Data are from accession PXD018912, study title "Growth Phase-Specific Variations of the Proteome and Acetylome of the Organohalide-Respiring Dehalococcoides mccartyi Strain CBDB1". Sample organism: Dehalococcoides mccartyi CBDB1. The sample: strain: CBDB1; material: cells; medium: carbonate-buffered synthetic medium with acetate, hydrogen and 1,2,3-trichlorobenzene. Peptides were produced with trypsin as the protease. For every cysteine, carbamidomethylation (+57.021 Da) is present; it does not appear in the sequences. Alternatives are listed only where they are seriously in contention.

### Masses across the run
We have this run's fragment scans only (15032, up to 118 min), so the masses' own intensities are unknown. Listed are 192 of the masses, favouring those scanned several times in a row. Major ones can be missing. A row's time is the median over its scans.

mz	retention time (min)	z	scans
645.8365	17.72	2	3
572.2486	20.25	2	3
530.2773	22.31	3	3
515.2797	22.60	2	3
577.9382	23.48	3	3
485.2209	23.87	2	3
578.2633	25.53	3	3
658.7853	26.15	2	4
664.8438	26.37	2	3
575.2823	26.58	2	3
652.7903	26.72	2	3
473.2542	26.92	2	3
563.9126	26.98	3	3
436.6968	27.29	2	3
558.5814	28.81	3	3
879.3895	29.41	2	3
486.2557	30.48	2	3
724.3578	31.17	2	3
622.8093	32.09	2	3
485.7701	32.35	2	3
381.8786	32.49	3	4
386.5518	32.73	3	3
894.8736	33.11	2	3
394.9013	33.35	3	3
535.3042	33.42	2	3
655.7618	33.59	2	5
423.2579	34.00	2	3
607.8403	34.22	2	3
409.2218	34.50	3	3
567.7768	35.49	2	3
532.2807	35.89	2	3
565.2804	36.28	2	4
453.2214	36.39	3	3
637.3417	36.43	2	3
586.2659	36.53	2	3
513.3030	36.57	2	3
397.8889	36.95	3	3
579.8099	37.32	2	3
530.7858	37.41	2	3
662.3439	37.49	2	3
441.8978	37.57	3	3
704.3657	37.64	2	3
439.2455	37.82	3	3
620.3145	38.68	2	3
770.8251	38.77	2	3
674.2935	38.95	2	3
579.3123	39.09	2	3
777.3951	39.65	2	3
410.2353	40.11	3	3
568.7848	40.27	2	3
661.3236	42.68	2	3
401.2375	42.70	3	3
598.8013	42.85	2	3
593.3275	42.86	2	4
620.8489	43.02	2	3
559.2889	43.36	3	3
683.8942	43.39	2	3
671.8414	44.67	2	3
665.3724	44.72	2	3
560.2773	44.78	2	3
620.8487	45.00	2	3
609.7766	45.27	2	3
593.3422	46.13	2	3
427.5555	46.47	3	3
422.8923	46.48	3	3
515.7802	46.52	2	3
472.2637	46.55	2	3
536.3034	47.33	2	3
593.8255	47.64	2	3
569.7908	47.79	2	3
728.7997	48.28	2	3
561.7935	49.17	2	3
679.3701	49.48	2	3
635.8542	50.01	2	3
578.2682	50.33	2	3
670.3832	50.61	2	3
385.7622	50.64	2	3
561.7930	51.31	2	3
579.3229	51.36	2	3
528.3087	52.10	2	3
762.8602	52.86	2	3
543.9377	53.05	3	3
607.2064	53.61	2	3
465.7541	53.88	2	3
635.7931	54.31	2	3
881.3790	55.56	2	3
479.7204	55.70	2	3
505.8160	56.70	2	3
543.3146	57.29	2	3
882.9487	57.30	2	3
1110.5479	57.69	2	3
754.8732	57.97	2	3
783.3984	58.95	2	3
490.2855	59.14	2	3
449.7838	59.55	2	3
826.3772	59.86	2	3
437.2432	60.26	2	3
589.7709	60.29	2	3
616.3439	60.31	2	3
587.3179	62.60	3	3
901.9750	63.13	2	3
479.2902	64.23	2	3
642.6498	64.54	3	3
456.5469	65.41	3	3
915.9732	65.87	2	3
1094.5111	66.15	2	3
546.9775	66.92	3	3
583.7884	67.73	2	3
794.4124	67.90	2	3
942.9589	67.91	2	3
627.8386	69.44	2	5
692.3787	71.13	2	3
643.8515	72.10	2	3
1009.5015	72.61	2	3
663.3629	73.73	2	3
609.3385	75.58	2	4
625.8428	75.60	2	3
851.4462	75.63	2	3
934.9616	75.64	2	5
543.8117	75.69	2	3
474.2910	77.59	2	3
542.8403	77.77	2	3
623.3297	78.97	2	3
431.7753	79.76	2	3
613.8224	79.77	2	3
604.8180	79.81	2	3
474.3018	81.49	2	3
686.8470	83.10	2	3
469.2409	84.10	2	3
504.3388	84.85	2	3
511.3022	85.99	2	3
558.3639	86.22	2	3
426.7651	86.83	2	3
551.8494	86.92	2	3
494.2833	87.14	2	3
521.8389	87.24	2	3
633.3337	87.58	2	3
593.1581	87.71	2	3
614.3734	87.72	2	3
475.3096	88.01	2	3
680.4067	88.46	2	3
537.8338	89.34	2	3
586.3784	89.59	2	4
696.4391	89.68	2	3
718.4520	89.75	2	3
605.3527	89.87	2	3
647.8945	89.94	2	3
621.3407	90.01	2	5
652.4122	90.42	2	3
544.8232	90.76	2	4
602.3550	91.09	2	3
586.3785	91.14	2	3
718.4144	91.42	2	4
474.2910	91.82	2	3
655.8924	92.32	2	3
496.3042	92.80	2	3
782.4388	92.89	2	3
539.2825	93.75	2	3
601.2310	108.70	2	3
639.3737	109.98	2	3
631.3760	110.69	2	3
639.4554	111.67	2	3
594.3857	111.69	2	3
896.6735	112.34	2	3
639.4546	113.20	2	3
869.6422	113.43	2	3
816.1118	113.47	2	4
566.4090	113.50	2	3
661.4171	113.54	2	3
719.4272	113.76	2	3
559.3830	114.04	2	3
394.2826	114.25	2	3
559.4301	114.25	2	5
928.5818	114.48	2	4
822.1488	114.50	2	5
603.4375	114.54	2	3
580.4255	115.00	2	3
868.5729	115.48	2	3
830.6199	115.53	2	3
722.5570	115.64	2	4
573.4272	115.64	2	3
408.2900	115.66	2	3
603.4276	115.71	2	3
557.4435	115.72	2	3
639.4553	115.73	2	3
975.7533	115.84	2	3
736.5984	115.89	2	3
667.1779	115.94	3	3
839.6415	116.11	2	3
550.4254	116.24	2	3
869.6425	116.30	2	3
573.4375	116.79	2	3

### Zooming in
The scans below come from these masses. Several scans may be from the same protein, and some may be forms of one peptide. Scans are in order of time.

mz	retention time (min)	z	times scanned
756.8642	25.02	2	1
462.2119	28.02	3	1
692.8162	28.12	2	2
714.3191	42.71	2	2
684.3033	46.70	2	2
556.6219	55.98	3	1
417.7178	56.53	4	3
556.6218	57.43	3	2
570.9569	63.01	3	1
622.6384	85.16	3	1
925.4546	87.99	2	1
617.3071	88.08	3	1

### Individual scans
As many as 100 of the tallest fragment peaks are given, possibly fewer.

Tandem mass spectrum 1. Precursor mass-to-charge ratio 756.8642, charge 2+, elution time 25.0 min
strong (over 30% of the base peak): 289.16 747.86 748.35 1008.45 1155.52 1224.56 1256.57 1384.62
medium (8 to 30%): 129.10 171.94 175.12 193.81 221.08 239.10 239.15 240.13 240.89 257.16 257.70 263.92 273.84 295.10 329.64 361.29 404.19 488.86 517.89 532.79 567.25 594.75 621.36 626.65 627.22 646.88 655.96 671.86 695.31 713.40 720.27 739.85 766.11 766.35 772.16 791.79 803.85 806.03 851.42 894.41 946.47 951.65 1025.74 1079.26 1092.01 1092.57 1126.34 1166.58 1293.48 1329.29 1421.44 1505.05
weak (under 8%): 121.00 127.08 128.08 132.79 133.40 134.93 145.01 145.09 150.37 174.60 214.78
Top hit: KQTFNQAQYDNR (0.99)
Source protein: Reductive dehalogenase (rdhA, A0A916KLH3)
Fragment matches: {"y1": 175.12, "b2-H2O": 239.15, "b2-NH3": 240.13, "b2": 257.16, "y2": 289.16, "y3": 404.19, "y4": 567.25, "y5": 695.31, "p-H2O^2+": 747.86, "p-NH3^2+": 748.35, "y6": 766.35, "y7": 894.41, "b8": 946.47, "y8": 1008.45, "y9": 1155.52, "b10": 1224.56, "y10": 1256.57, "y11": 1384.62}

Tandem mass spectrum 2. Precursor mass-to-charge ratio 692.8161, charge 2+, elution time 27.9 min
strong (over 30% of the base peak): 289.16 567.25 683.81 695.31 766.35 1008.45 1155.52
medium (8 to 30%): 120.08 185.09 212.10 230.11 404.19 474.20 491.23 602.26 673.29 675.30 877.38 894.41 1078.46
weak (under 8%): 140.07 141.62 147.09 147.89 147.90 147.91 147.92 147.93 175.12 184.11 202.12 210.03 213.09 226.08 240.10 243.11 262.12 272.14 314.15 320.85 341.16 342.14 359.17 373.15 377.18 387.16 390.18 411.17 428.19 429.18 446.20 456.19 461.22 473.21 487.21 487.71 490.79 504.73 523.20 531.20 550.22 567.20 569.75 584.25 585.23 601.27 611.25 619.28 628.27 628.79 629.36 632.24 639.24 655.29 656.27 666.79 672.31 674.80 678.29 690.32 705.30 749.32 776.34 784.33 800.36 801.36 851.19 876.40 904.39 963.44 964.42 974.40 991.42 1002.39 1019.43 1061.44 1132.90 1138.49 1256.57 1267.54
Against scan 1, the neutral mass is about 128.10 Da lighter. The peaks in common include that scan's y3, y4, y5, y6, y7, y8, y9 and y10.
Top hit: QTFNQAQYDNR (0.99)
Source protein: Reductive dehalogenase (rdhA, A0A916KLH3)
Fragment matches: {"imm F": 120.08, "y1": 175.12, "a2": 202.12, "b2-H2O": 212.10, "b2-NH3": 213.09, "b2": 230.11, "internal NQ": 243.11, "internal FN": 262.12, "y2-NH3": 272.14, "y2": 289.16, "internal NQA": 314.15, "b3-H2O": 359.17, "b3": 377.18, "y3-NH3": 387.16, "internal FNQ": 390.18, "y3": 404.19, "internal FNQA": 461.22, "b4-H2O": 473.21, "b4-NH3": 474.20, "b4": 491.23, "y8^2+": 504.73, "y4-NH3": 550.22, "y4": 567.25, "y9-NH3^2+": 569.75, "b5-H2O": 601.27, "b5-NH3": 602.26, "b5": 619.28, "y10^2+": 628.79, "b6-H2O": 672.31, "b6-NH3": 673.29, "y5-NH3": 678.29, "p-H2O^2+": 683.81, "b6": 690.32, "y5": 695.31, "y6-NH3": 749.32, "y6": 766.35, "b7-H2O": 800.36, "b7-NH3": 801.36, "y7-H2O": 876.40, "y7-NH3": 877.38, "y7": 894.41, "b8-H2O": 963.44, "b8-NH3": 964.42, "y8-NH3": 991.42, "y8": 1008.45, "b9-H2O": 1078.46, "y9-NH3": 1138.49, "y9": 1155.52, "y10": 1256.57}

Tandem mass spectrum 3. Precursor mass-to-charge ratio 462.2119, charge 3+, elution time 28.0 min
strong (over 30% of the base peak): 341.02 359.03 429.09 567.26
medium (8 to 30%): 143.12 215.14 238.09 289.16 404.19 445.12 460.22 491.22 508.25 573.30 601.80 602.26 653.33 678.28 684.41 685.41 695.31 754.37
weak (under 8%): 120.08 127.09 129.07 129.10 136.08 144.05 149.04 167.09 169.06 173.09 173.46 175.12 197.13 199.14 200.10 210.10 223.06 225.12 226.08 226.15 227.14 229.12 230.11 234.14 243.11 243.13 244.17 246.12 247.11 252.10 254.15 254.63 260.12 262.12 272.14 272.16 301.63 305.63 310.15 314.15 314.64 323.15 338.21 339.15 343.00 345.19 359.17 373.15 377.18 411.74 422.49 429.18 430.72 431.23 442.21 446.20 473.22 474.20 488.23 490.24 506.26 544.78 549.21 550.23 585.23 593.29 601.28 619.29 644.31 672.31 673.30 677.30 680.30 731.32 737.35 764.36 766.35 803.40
Same neutral mass as scan 2, at another charge and at about the same time. Shared peaks include that scan's b4, b5, y1, y2, y3, y4, y5 and y6.
Top hit: QTFNQAQYDNR (0.99)
Source protein: Reductive dehalogenase (rdhA, A0A916KLH3)
Fragment matches: {"imm F": 120.08, "imm Y": 136.08, "y1": 175.12, "b2": 230.11, "y2-NH3": 272.14, "y2": 289.16, "internal NQA": 314.15, "y5-H2O^2+": 339.15, "b3-H2O": 359.17, "b3": 377.18, "y3": 404.19, "internal NQAQ": 442.21, "b4-H2O": 473.22, "b4-NH3": 474.20, "b4": 491.22, "y4-NH3": 550.23, "y4": 567.26, "b5-H2O": 601.28, "b5-NH3": 602.26, "b5": 619.29, "b6-H2O": 672.31, "b6-NH3": 673.30, "y5-H2O": 677.30, "y5-NH3": 678.28, "y5": 695.31, "y6": 766.35}

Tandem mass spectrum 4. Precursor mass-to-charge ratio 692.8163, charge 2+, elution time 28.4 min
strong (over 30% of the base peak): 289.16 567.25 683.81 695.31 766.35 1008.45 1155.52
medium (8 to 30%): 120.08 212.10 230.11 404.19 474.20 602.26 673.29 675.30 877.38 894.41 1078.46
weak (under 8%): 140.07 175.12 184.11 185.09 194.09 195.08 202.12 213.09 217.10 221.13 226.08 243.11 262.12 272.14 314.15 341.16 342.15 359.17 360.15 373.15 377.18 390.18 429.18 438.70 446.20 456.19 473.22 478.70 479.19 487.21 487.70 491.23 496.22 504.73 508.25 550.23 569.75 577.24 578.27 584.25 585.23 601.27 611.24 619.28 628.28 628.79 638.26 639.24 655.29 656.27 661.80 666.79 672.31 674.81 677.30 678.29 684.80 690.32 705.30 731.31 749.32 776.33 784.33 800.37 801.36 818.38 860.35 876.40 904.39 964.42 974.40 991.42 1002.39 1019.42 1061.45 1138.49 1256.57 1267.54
The same precursor as scan 2. Recurring here: that scan's y5, y6, y7, y8, y8^2+, y9, y10 and y10^2+.
Top hit: QTFNQAQYDNR (0.99)
Source protein: Reductive dehalogenase (rdhA, A0A916KLH3)
Fragment matches: {"imm F": 120.08, "y1": 175.12, "a2": 202.12, "b2-H2O": 212.10, "b2-NH3": 213.09, "b2": 230.11, "internal NQ": 243.11, "internal FN": 262.12, "y2-NH3": 272.14, "y2": 289.16, "internal NQA": 314.15, "b3-H2O": 359.17, "b3-NH3": 360.15, "b3": 377.18, "internal FNQ": 390.18, "y3": 404.19, "y7-H2O^2+": 438.70, "b4-H2O": 473.22, "b4-NH3": 474.20, "b4": 491.23, "y8-NH3^2+": 496.22, "y8^2+": 504.73, "y4-NH3": 550.23, "y4": 567.25, "y9-NH3^2+": 569.75, "y9^2+": 578.27, "b5-H2O": 601.27, "b5-NH3": 602.26, "b5": 619.28, "y10^2+": 628.79, "b6-H2O": 672.31, "b6-NH3": 673.29, "y5-H2O": 677.30, "y5-NH3": 678.29, "p-H2O^2+": 683.81, "b6": 690.32, "y5": 695.31, "y6-NH3": 749.32, "y6": 766.35, "b7-H2O": 800.37, "b7-NH3": 801.36, "b7": 818.38, "y7-H2O": 876.40, "y7-NH3": 877.38, "y7": 894.41, "b8-NH3": 964.42, "y8-NH3": 991.42, "y8": 1008.45, "b9-H2O": 1078.46, "y9-NH3": 1138.49, "y9": 1155.52, "y10": 1256.57}

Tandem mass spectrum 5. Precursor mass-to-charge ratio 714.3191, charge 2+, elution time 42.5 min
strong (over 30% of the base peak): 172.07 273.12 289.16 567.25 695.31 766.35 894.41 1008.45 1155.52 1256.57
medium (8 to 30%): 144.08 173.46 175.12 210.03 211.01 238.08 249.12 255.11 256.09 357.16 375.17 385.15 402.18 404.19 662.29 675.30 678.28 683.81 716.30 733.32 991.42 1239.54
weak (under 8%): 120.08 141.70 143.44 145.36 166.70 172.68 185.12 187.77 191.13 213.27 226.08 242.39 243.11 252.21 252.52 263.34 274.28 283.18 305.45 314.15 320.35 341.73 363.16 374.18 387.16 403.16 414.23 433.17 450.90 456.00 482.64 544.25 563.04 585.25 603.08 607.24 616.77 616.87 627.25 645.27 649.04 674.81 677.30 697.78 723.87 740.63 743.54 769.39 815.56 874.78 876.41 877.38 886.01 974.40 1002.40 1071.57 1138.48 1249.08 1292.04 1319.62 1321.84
Against scan 4, the neutral mass is about 43.01 Da heavier. The peaks in common include scan 4's y3, y4, y5, y6, y7, y8, y9 and y10. Moved by the same mass: that scan's b2 to 273.12, b5 to 662.29, b6 to 733.32.
Top hit: (carb)-QTFNQAQYDNR (0.90)
Source protein: Reductive dehalogenase (rdhA, A0A916KLH3)
Fragment matches: {"imm F": 120.08, "a1": 144.08, "b1": 172.07, "y1": 175.12, "internal NQ": 243.11, "internal TF": 249.12, "b2-H2O": 255.11, "b2-NH3": 256.09, "b2": 273.12, "y2": 289.16, "internal NQA": 314.15, "y6-NH3^2+": 375.17, "y3-NH3": 387.16, "b3-H2O": 402.18, "b3-NH3": 403.16, "y3": 404.19, "y4": 567.25, "b5-NH3": 645.27, "b5": 662.29, "y5-H2O": 677.30, "y5-NH3": 678.28, "y5": 695.31, "b6-NH3": 716.30, "b6": 733.32, "y6": 766.35, "y7-H2O": 876.41, "y7-NH3": 877.38, "y7": 894.41, "y8-NH3": 991.42, "y8": 1008.45, "y9": 1155.52, "y10-NH3": 1239.54, "y10": 1256.57}

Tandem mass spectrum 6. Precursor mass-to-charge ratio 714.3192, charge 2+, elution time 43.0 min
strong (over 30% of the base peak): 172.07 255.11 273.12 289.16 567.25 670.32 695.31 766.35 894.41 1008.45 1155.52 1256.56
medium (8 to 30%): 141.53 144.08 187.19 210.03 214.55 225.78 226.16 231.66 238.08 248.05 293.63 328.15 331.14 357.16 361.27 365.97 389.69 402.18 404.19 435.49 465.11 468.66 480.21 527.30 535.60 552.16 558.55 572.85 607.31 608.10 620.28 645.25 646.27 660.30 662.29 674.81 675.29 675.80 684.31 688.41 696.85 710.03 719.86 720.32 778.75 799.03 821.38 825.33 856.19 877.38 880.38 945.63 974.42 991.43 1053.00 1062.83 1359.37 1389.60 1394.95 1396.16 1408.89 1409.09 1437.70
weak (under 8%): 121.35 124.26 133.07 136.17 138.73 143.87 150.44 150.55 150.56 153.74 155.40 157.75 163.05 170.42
Same precursor as scan 5. The peaks in common include scan 5's y3, y4, y5, y6, y7, y8, y9 and y10.
Top hit: (carb)-QTFNQAQYDNR (0.90)
Source protein: Reductive dehalogenase (rdhA, A0A916KLH3)
Fragment matches: {"a1": 144.08, "b1": 172.07, "b2-H2O": 255.11, "b2": 273.12, "y2": 289.16, "b3-H2O": 402.18, "y3": 404.19, "y4": 567.25, "b5": 662.29, "y5": 695.31, "y6": 766.35, "y7-NH3": 877.38, "y7": 894.41, "y8-NH3": 991.43, "y8": 1008.45, "y9": 1155.52, "y10": 1256.56}

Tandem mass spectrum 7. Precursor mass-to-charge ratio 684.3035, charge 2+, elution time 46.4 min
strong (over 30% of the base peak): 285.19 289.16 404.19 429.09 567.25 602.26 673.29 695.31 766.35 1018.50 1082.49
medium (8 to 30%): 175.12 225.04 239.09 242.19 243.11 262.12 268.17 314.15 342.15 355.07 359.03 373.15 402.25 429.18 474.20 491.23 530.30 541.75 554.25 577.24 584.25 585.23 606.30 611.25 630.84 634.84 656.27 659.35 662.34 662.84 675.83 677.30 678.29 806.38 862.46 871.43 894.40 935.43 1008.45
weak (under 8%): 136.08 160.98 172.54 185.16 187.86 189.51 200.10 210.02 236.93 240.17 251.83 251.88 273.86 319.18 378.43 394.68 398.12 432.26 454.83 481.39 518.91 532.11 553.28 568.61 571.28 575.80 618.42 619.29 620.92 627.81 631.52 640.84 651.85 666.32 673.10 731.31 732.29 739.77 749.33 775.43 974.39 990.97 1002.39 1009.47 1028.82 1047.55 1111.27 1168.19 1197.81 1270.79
Compared with scan 3, this peptide measures about 17.02 Da lighter. The peaks in common include scan 3's y1, y2, y3, y4, y5 and y6. Moved by the same mass: scan 3's b4 to 474.20, b5 to 602.26.
Top hit: (pyro)-QTFNQAQYDNR (0.99)
Source protein: Reductive dehalogenase (rdhA, A0A916KLH3)
Fragment matches: {"imm Y": 136.08, "y1": 175.12, "y2": 289.16, "b3-H2O": 342.15, "y3": 404.19, "b4": 474.20, "internal TFNQ": 491.23, "y4": 567.25, "b5-H2O": 584.25, "b5-NH3": 585.23, "b5": 602.26, "b6-NH3": 656.27, "b6": 673.29, "y5-H2O": 677.30, "y5-NH3": 678.29, "y5": 695.31, "y6-NH3": 749.33, "y6": 766.35, "y7": 894.40, "y8": 1008.45}

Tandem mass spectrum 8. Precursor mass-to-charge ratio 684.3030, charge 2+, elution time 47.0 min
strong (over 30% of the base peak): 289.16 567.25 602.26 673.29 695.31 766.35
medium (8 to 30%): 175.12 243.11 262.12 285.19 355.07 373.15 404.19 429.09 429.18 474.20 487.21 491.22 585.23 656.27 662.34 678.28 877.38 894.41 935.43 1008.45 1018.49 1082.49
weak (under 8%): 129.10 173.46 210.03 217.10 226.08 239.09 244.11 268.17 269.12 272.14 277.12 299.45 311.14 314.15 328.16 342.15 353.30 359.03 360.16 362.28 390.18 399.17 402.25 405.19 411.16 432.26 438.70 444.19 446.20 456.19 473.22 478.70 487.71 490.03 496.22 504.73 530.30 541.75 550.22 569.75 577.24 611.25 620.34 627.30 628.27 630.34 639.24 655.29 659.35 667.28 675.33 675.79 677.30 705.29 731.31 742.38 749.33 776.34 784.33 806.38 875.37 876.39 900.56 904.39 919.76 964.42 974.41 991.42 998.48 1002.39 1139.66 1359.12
The same precursor as scan 7. Recurring here: that scan's y1, y2, y3, y4, y5, y6, y7 and y8.
Top hit: (pyro)-QTFNQAQYDNR (0.99)
Source protein: Reductive dehalogenase (rdhA, A0A916KLH3)
Fragment matches: {"y1": 175.12, "internal NQ": 243.11, "internal FN": 262.12, "y2-NH3": 272.14, "y2": 289.16, "internal NQA": 314.15, "internal QAQ": 328.16, "b3-H2O": 342.15, "b3": 360.16, "internal FNQ": 390.18, "y3": 404.19, "y7-H2O^2+": 438.70, "a4": 446.20, "b4-H2O": 456.19, "b4": 474.20, "internal TFNQ": 491.22, "y8-NH3^2+": 496.22, "y8^2+": 504.73, "y4-NH3": 550.22, "y4": 567.25, "y9-NH3^2+": 569.75, "b5-NH3": 585.23, "b5": 602.26, "b6-H2O": 655.29, "b6-NH3": 656.27, "b6": 673.29, "p-NH3^2+": 675.79, "y5-H2O": 677.30, "y5-NH3": 678.28, "y5": 695.31, "y6-NH3": 749.33, "y6": 766.35, "b7-NH3": 784.33, "y7-H2O": 876.39, "y7-NH3": 877.38, "y7": 894.41, "b8": 964.42, "y8-NH3": 991.42, "y8": 1008.45}

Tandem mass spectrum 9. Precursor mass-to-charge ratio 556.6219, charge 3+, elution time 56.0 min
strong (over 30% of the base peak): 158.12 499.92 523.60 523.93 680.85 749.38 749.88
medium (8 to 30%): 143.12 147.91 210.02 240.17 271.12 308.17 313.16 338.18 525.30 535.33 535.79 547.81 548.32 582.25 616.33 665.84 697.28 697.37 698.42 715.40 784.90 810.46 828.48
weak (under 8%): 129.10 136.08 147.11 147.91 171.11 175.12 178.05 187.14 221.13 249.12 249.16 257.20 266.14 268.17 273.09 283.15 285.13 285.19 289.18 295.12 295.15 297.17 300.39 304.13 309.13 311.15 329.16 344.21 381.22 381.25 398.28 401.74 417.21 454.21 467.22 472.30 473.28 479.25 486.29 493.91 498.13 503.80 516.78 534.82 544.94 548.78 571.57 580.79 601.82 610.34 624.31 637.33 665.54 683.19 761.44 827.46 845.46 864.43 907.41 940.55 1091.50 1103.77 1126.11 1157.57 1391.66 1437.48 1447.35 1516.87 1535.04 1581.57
Top hit: VAHLRPSPLDDEYR (0.99)
Source protein: Reductive dehalogenase (rdhA, A0A916KLH3)
Fragment matches: {"imm Y": 136.08, "a2": 143.12, "b2": 171.11, "y1": 175.12, "b5^2+": 289.18, "b3": 308.17, "y2": 338.18, "b7^2+": 381.22, "y7^2+": 454.21, "y3": 467.22, "b9^2+": 486.29, "y12^3+": 499.92, "y13^3+": 523.60, "y13^3+ isotope": 523.93, "y4": 582.25, "y10^2+": 624.31, "b12^2+": 665.84, "y11^2+": 680.85, "y5": 697.28, "y12^2+": 749.38, "y12^2+ isotope": 749.88, "b7": 761.44, "y13^2+": 784.90, "y7": 907.41, "y9": 1091.50}

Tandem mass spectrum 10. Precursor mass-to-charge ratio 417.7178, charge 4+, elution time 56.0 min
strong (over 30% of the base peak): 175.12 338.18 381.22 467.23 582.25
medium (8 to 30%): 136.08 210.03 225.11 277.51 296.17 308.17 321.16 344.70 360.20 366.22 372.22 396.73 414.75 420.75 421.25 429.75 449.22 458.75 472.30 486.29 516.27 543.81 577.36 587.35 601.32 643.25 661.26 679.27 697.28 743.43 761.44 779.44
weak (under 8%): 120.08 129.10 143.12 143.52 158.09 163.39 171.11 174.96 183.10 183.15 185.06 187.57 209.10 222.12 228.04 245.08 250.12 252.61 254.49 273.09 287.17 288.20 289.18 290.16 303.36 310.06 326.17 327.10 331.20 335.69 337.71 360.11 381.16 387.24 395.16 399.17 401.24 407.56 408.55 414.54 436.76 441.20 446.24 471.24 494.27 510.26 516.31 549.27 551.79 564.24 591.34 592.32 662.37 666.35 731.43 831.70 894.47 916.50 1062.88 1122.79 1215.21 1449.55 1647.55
Same neutral mass as scan 9, in a different charge state and at about the same time. Shared peaks include scan 9's b7, b7^2+, b9^2+, y1, y2, y3, y4 and y5.
Top hit: VAHLRPSPLDDEYR (0.99)
Source protein: Reductive dehalogenase (rdhA, A0A916KLH3)
Fragment matches: {"imm Y": 136.08, "a2": 143.12, "y1-NH3": 158.09, "b2": 171.11, "y1": 175.12, "internal AH": 209.10, "y3-H2O^2+": 225.11, "internal DE": 245.08, "b7^3+": 254.49, "b5^2+": 289.18, "b3-H2O": 290.16, "b3": 308.17, "y2-NH3": 321.16, "internal PLD": 326.17, "b6^2+": 337.71, "y2": 338.18, "internal DDE": 360.11, "b7-H2O^2+": 372.22, "b7^2+": 381.22, "b8-H2O^2+": 420.75, "b8-H2O^2+ isotope": 421.25, "b8^2+": 429.75, "internal PLDD": 441.20, "y3-H2O": 449.22, "y3": 467.23, "b9^2+": 486.29, "internal PSPLD": 510.26, "b10^2+": 543.81, "y4-H2O": 564.24, "b5": 577.36, "y4": 582.25, "b11-H2O^2+": 592.32, "b11^2+": 601.32, "y5-H2O": 679.27, "y5": 697.28, "b7-H2O": 743.43, "b7": 761.44}

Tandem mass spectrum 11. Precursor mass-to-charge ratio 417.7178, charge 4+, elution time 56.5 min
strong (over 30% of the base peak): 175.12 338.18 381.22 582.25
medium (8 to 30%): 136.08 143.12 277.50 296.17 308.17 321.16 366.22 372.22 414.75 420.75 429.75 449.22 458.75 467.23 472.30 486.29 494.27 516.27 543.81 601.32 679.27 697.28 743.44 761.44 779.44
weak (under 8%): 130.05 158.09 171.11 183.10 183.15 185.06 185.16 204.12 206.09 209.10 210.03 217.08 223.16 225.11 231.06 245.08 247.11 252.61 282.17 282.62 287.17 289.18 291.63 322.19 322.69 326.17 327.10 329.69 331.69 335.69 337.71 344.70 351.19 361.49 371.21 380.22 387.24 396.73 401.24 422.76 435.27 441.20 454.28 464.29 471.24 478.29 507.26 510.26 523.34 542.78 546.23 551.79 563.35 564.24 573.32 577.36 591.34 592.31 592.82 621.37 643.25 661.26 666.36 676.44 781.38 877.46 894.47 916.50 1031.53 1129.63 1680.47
The same precursor as scan 10. Recurring here: that scan's b9^2+, b10^2+, b11^2+, y1, y2, y3, y4 and y5.
Top hit: VAHLRPSPLDDEYR (0.99)
Source protein: Reductive dehalogenase (rdhA, A0A916KLH3)
Fragment matches: {"imm Y": 136.08, "a2": 143.12, "y1-NH3": 158.09, "b2": 171.11, "y1": 175.12, "internal AH": 209.10, "internal DE-CO": 217.08, "y3-H2O^2+": 225.11, "internal DD": 231.06, "internal DE": 245.08, "y4-H2O^2+": 282.62, "b5^2+": 289.18, "y4^2+": 291.63, "b3": 308.17, "y2-NH3": 321.16, "internal AHL": 322.19, "internal PLD": 326.17, "b6^2+": 337.71, "y2": 338.18, "b7-H2O^2+": 372.22, "b7^2+": 381.22, "b8-H2O^2+": 420.75, "b8^2+": 429.75, "internal PLDD": 441.20, "y3-H2O": 449.22, "internal LRPS": 454.28, "y3": 467.23, "internal AHLR": 478.29, "b9^2+": 486.29, "internal PSPLD": 510.26, "b10^2+": 543.81, "y4-H2O": 564.24, "b5": 577.36, "y4": 582.25, "b11-H2O^2+": 592.31, "b11-H2O^2+ isotope": 592.82, "b11^2+": 601.32, "y5-H2O": 679.27, "y5": 697.28, "b7-H2O": 743.44, "b7": 761.44}

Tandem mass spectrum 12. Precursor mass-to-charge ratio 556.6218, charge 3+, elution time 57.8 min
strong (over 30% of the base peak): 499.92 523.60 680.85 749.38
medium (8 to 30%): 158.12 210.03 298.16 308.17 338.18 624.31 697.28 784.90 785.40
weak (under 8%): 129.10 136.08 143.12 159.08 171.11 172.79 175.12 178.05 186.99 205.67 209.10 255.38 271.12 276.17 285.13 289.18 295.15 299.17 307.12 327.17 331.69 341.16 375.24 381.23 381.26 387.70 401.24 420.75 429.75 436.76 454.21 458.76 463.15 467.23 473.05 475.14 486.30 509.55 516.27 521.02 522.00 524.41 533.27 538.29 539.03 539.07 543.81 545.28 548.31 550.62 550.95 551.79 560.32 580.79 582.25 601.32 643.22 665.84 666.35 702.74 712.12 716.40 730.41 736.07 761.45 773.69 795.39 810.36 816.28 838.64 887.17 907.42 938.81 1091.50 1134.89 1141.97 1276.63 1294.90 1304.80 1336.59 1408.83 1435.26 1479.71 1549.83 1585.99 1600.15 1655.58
Same precursor as scan 9, but 2 min later. The peaks in common include that scan's y7^2+, y9, y10^2+, y11^2+, y12^2+, y12^3+, y13^2+ and y13^3+.
Top hit: VAHLRPSPLDDEYR (0.99)
Source protein: Reductive dehalogenase (rdhA, A0A916KLH3)
Fragment matches: {"imm Y": 136.08, "a2": 143.12, "b2": 171.11, "y1": 175.12, "internal AH": 209.10, "b5^2+": 289.18, "b3": 308.17, "y2": 338.18, "b7^2+": 381.23, "b8-H2O^2+": 420.75, "b8^2+": 429.75, "y7^2+": 454.21, "y3": 467.23, "b9^2+": 486.30, "y12^3+": 499.92, "y13^3+": 523.60, "b10^2+": 543.81, "p-H2O^3+": 550.62, "p-NH3^3+": 550.95, "y4": 582.25, "b11^2+": 601.32, "y10^2+": 624.31, "b12^2+": 665.84, "y11^2+": 680.85, "y5": 697.28, "y12^2+": 749.38, "b7": 761.45, "y13^2+": 784.90, "y13^2+ isotope": 785.40, "y6": 810.36, "y7": 907.42, "y9": 1091.50}

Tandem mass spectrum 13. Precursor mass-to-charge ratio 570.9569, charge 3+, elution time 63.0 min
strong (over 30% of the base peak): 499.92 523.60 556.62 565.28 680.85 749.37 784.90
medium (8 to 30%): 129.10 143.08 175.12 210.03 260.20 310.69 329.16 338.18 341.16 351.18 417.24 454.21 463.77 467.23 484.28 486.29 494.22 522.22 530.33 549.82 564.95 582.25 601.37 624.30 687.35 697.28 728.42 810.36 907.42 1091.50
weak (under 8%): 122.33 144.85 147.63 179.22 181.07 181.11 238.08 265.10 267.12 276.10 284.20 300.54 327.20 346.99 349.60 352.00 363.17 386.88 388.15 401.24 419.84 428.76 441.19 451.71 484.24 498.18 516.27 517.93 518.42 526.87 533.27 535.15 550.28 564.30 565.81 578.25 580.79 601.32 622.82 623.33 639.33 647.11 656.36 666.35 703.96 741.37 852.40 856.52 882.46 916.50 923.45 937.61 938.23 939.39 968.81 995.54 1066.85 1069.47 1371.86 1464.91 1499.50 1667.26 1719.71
Compared with scan 9, this peptide measures about 43.01 Da heavier. The peaks in common include scan 9's y7^2+, y9, y10^2+, y11^2+, y12^2+, y12^3+, y13^2+ and y13^3+. Moved by the same mass, divided by the ion's charge: that scan's b3 to 351.18, b5^2+ to 310.69, b12^2+ to 687.35.
Top hit: (carb)-VAHLRPSPLDDEYR (0.85); alternatively something else (0.15)
Source protein: Reductive dehalogenase (rdhA, A0A916KLH3)
Fragment matches: {"b1": 143.08, "y1": 175.12, "b5^2+": 310.69, "y2": 338.18, "b3": 351.18, "y7^2+": 454.21, "y3": 467.23, "y12^3+": 499.92, "y13^3+": 523.60, "p-H2O^3+": 564.95, "p-NH3^3+": 565.28, "y4": 582.25, "b11^2+": 622.82, "b11^2+ isotope": 623.33, "y10^2+": 624.30, "y11^2+": 680.85, "b12^2+": 687.35, "y5": 697.28, "y12^2+": 749.37, "y13^2+": 784.90, "y6": 810.36, "y7": 907.42, "y9": 1091.50}

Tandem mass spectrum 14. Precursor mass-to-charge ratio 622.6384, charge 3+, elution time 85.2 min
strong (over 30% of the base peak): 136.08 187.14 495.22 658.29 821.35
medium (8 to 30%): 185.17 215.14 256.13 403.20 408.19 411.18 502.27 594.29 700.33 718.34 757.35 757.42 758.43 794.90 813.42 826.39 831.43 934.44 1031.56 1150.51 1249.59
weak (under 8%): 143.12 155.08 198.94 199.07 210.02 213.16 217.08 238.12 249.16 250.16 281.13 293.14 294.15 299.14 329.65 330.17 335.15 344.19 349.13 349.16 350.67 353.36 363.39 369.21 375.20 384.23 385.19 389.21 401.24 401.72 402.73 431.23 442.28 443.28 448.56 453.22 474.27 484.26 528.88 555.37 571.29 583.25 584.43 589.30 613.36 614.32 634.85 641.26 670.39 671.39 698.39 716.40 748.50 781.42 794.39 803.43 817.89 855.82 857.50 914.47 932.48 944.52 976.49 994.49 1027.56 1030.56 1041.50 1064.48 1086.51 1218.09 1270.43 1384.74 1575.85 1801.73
Top hit: TLPGTFVSELYYSNM(ox)K (0.99)
Source protein: Reductive dehalogenase (rdhA, A0A916KLH3)
Fragment matches: {"imm Y": 136.08, "internal PG": 155.08, "a2": 187.14, "internal SE-H2O": 199.07, "b2": 215.14, "internal SE": 217.08, "internal PGT-H2O": 238.12, "internal PGT": 256.13, "y2": 294.15, "y5^2+": 329.65, "internal SEL": 330.17, "y3-CH4SO": 344.19, "b4": 369.21, "internal PGTF": 403.20, "y3": 408.19, "y6^2+": 411.18, "y4-CH4SO": 431.23, "y4": 495.22, "internal PGTFV": 502.27, "internal PGTFVS": 589.30, "y5-CH4SO": 594.29, "y5-NH3": 641.26, "y5": 658.29, "b7-H2O": 698.39, "b7": 716.40, "y6-CH4SO": 757.35, "y14-CH4SO^2+": 794.39, "y14-CH4SO^2+ isotope": 794.90, "b8": 803.43, "y6": 821.35, "y14^2+": 826.39, "b9-H2O": 914.47, "b9": 932.48, "y7": 934.44, "b10-H2O": 1027.56, "y9-CH4SO": 1086.51, "y9": 1150.51, "y10": 1249.59}

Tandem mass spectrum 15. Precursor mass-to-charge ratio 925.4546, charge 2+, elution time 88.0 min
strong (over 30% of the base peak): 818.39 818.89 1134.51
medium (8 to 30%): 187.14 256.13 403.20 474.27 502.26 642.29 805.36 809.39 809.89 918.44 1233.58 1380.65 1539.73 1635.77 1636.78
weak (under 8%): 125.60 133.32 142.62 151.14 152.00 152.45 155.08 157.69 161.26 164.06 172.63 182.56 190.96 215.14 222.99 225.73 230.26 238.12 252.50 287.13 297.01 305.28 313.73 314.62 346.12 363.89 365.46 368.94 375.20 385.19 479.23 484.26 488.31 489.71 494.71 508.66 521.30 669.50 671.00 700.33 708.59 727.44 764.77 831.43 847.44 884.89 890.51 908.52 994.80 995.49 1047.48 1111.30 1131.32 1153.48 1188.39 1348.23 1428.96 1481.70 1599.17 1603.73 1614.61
Compared with scan 14, this peptide measures about 16.00 Da lighter. The peaks in common include scan 14's b2. Shifted by that mass: scan 14's y4 to 479.23, y5 to 642.29, y6 to 805.36, y7 to 918.44, y9 to 1134.51.
Top hit: TLPGTFVSELYYSNMK (0.99)
Source protein: Reductive dehalogenase (rdhA, A0A916KLH3)
Fragment matches: {"internal PG": 155.08, "a2": 187.14, "b2": 215.14, "internal PGT-H2O": 238.12, "internal PGT": 256.13, "internal PGTF": 403.20, "y4": 479.23, "internal PGTFV": 502.26, "y5": 642.29, "y6": 805.36, "y14-H2O^2+": 809.39, "y14-H2O^2+ isotope": 809.89, "y14^2+": 818.39, "y14^2+ isotope": 818.89, "y7": 918.44, "y8": 1047.48, "y9": 1134.51, "y10": 1233.58, "y11": 1380.65, "y12": 1481.70, "y14": 1635.77, "y14 isotope": 1636.78}

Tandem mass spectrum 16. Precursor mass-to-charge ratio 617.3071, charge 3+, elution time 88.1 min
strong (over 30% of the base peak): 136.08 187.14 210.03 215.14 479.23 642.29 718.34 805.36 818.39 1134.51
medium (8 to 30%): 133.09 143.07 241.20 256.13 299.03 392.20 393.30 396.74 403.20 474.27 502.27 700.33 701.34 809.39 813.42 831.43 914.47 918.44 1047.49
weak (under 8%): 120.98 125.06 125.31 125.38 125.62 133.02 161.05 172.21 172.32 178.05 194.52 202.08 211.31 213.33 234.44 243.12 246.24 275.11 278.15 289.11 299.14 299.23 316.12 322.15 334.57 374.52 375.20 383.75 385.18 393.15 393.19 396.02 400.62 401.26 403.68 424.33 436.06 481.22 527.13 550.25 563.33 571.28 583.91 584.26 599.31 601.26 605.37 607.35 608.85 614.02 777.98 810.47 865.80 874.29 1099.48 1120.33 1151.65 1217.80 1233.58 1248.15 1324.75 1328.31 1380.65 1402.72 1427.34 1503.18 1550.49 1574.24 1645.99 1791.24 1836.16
Same neutral mass as scan 15, in a different charge state and at about the same time. The peaks in common include scan 15's y5, y6, y7, y8, y9, y10, y11 and y14^2+.
Top hit: TLPGTFVSELYYSNMK (0.99)
Source protein: Reductive dehalogenase (rdhA, A0A916KLH3)
Fragment matches: {"imm Y": 136.08, "a2": 187.14, "internal SN": 202.08, "b2": 215.14, "internal PGT": 256.13, "y2": 278.15, "y3": 392.20, "internal PGTF": 403.20, "y4": 479.23, "internal PGTFV": 502.27, "b6-H2O": 599.31, "y5": 642.29, "y6": 805.36, "y14-H2O^2+": 809.39, "y14^2+": 818.39, "b9-H2O": 914.47, "y7": 918.44, "y8": 1047.49, "y9": 1134.51, "y10": 1233.58, "y11": 1380.65}

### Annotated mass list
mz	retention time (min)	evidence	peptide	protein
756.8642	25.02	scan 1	KQTFNQAQYDNR	rdhA
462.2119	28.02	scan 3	QTFNQAQYDNR	rdhA
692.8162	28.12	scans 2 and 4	QTFNQAQYDNR	rdhA
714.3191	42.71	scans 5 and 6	(carb)-QTFNQAQYDNR	rdhA
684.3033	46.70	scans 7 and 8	(pyro)-QTFNQAQYDNR	rdhA
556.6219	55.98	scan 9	VAHLRPSPLDDEYR	rdhA
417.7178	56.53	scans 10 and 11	VAHLRPSPLDDEYR	rdhA
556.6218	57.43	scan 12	VAHLRPSPLDDEYR	rdhA
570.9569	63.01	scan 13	(carb)-VAHLRPSPLDDEYR	rdhA
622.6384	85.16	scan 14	TLPGTFVSELYYSNM(ox)K	rdhA
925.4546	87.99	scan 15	TLPGTFVSELYYSNMK	rdhA
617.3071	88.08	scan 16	TLPGTFVSELYYSNMK	rdhA

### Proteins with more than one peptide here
- Scans 1, 2, 3, 4, 5, 6, 7, 8, 9, 10, 11, 12, 13, 14, 15 and 16: 4 peptides of Reductive dehalogenase (rdhA, A0A916KLH3). These scans cover residues 69-110 of its 496 residues.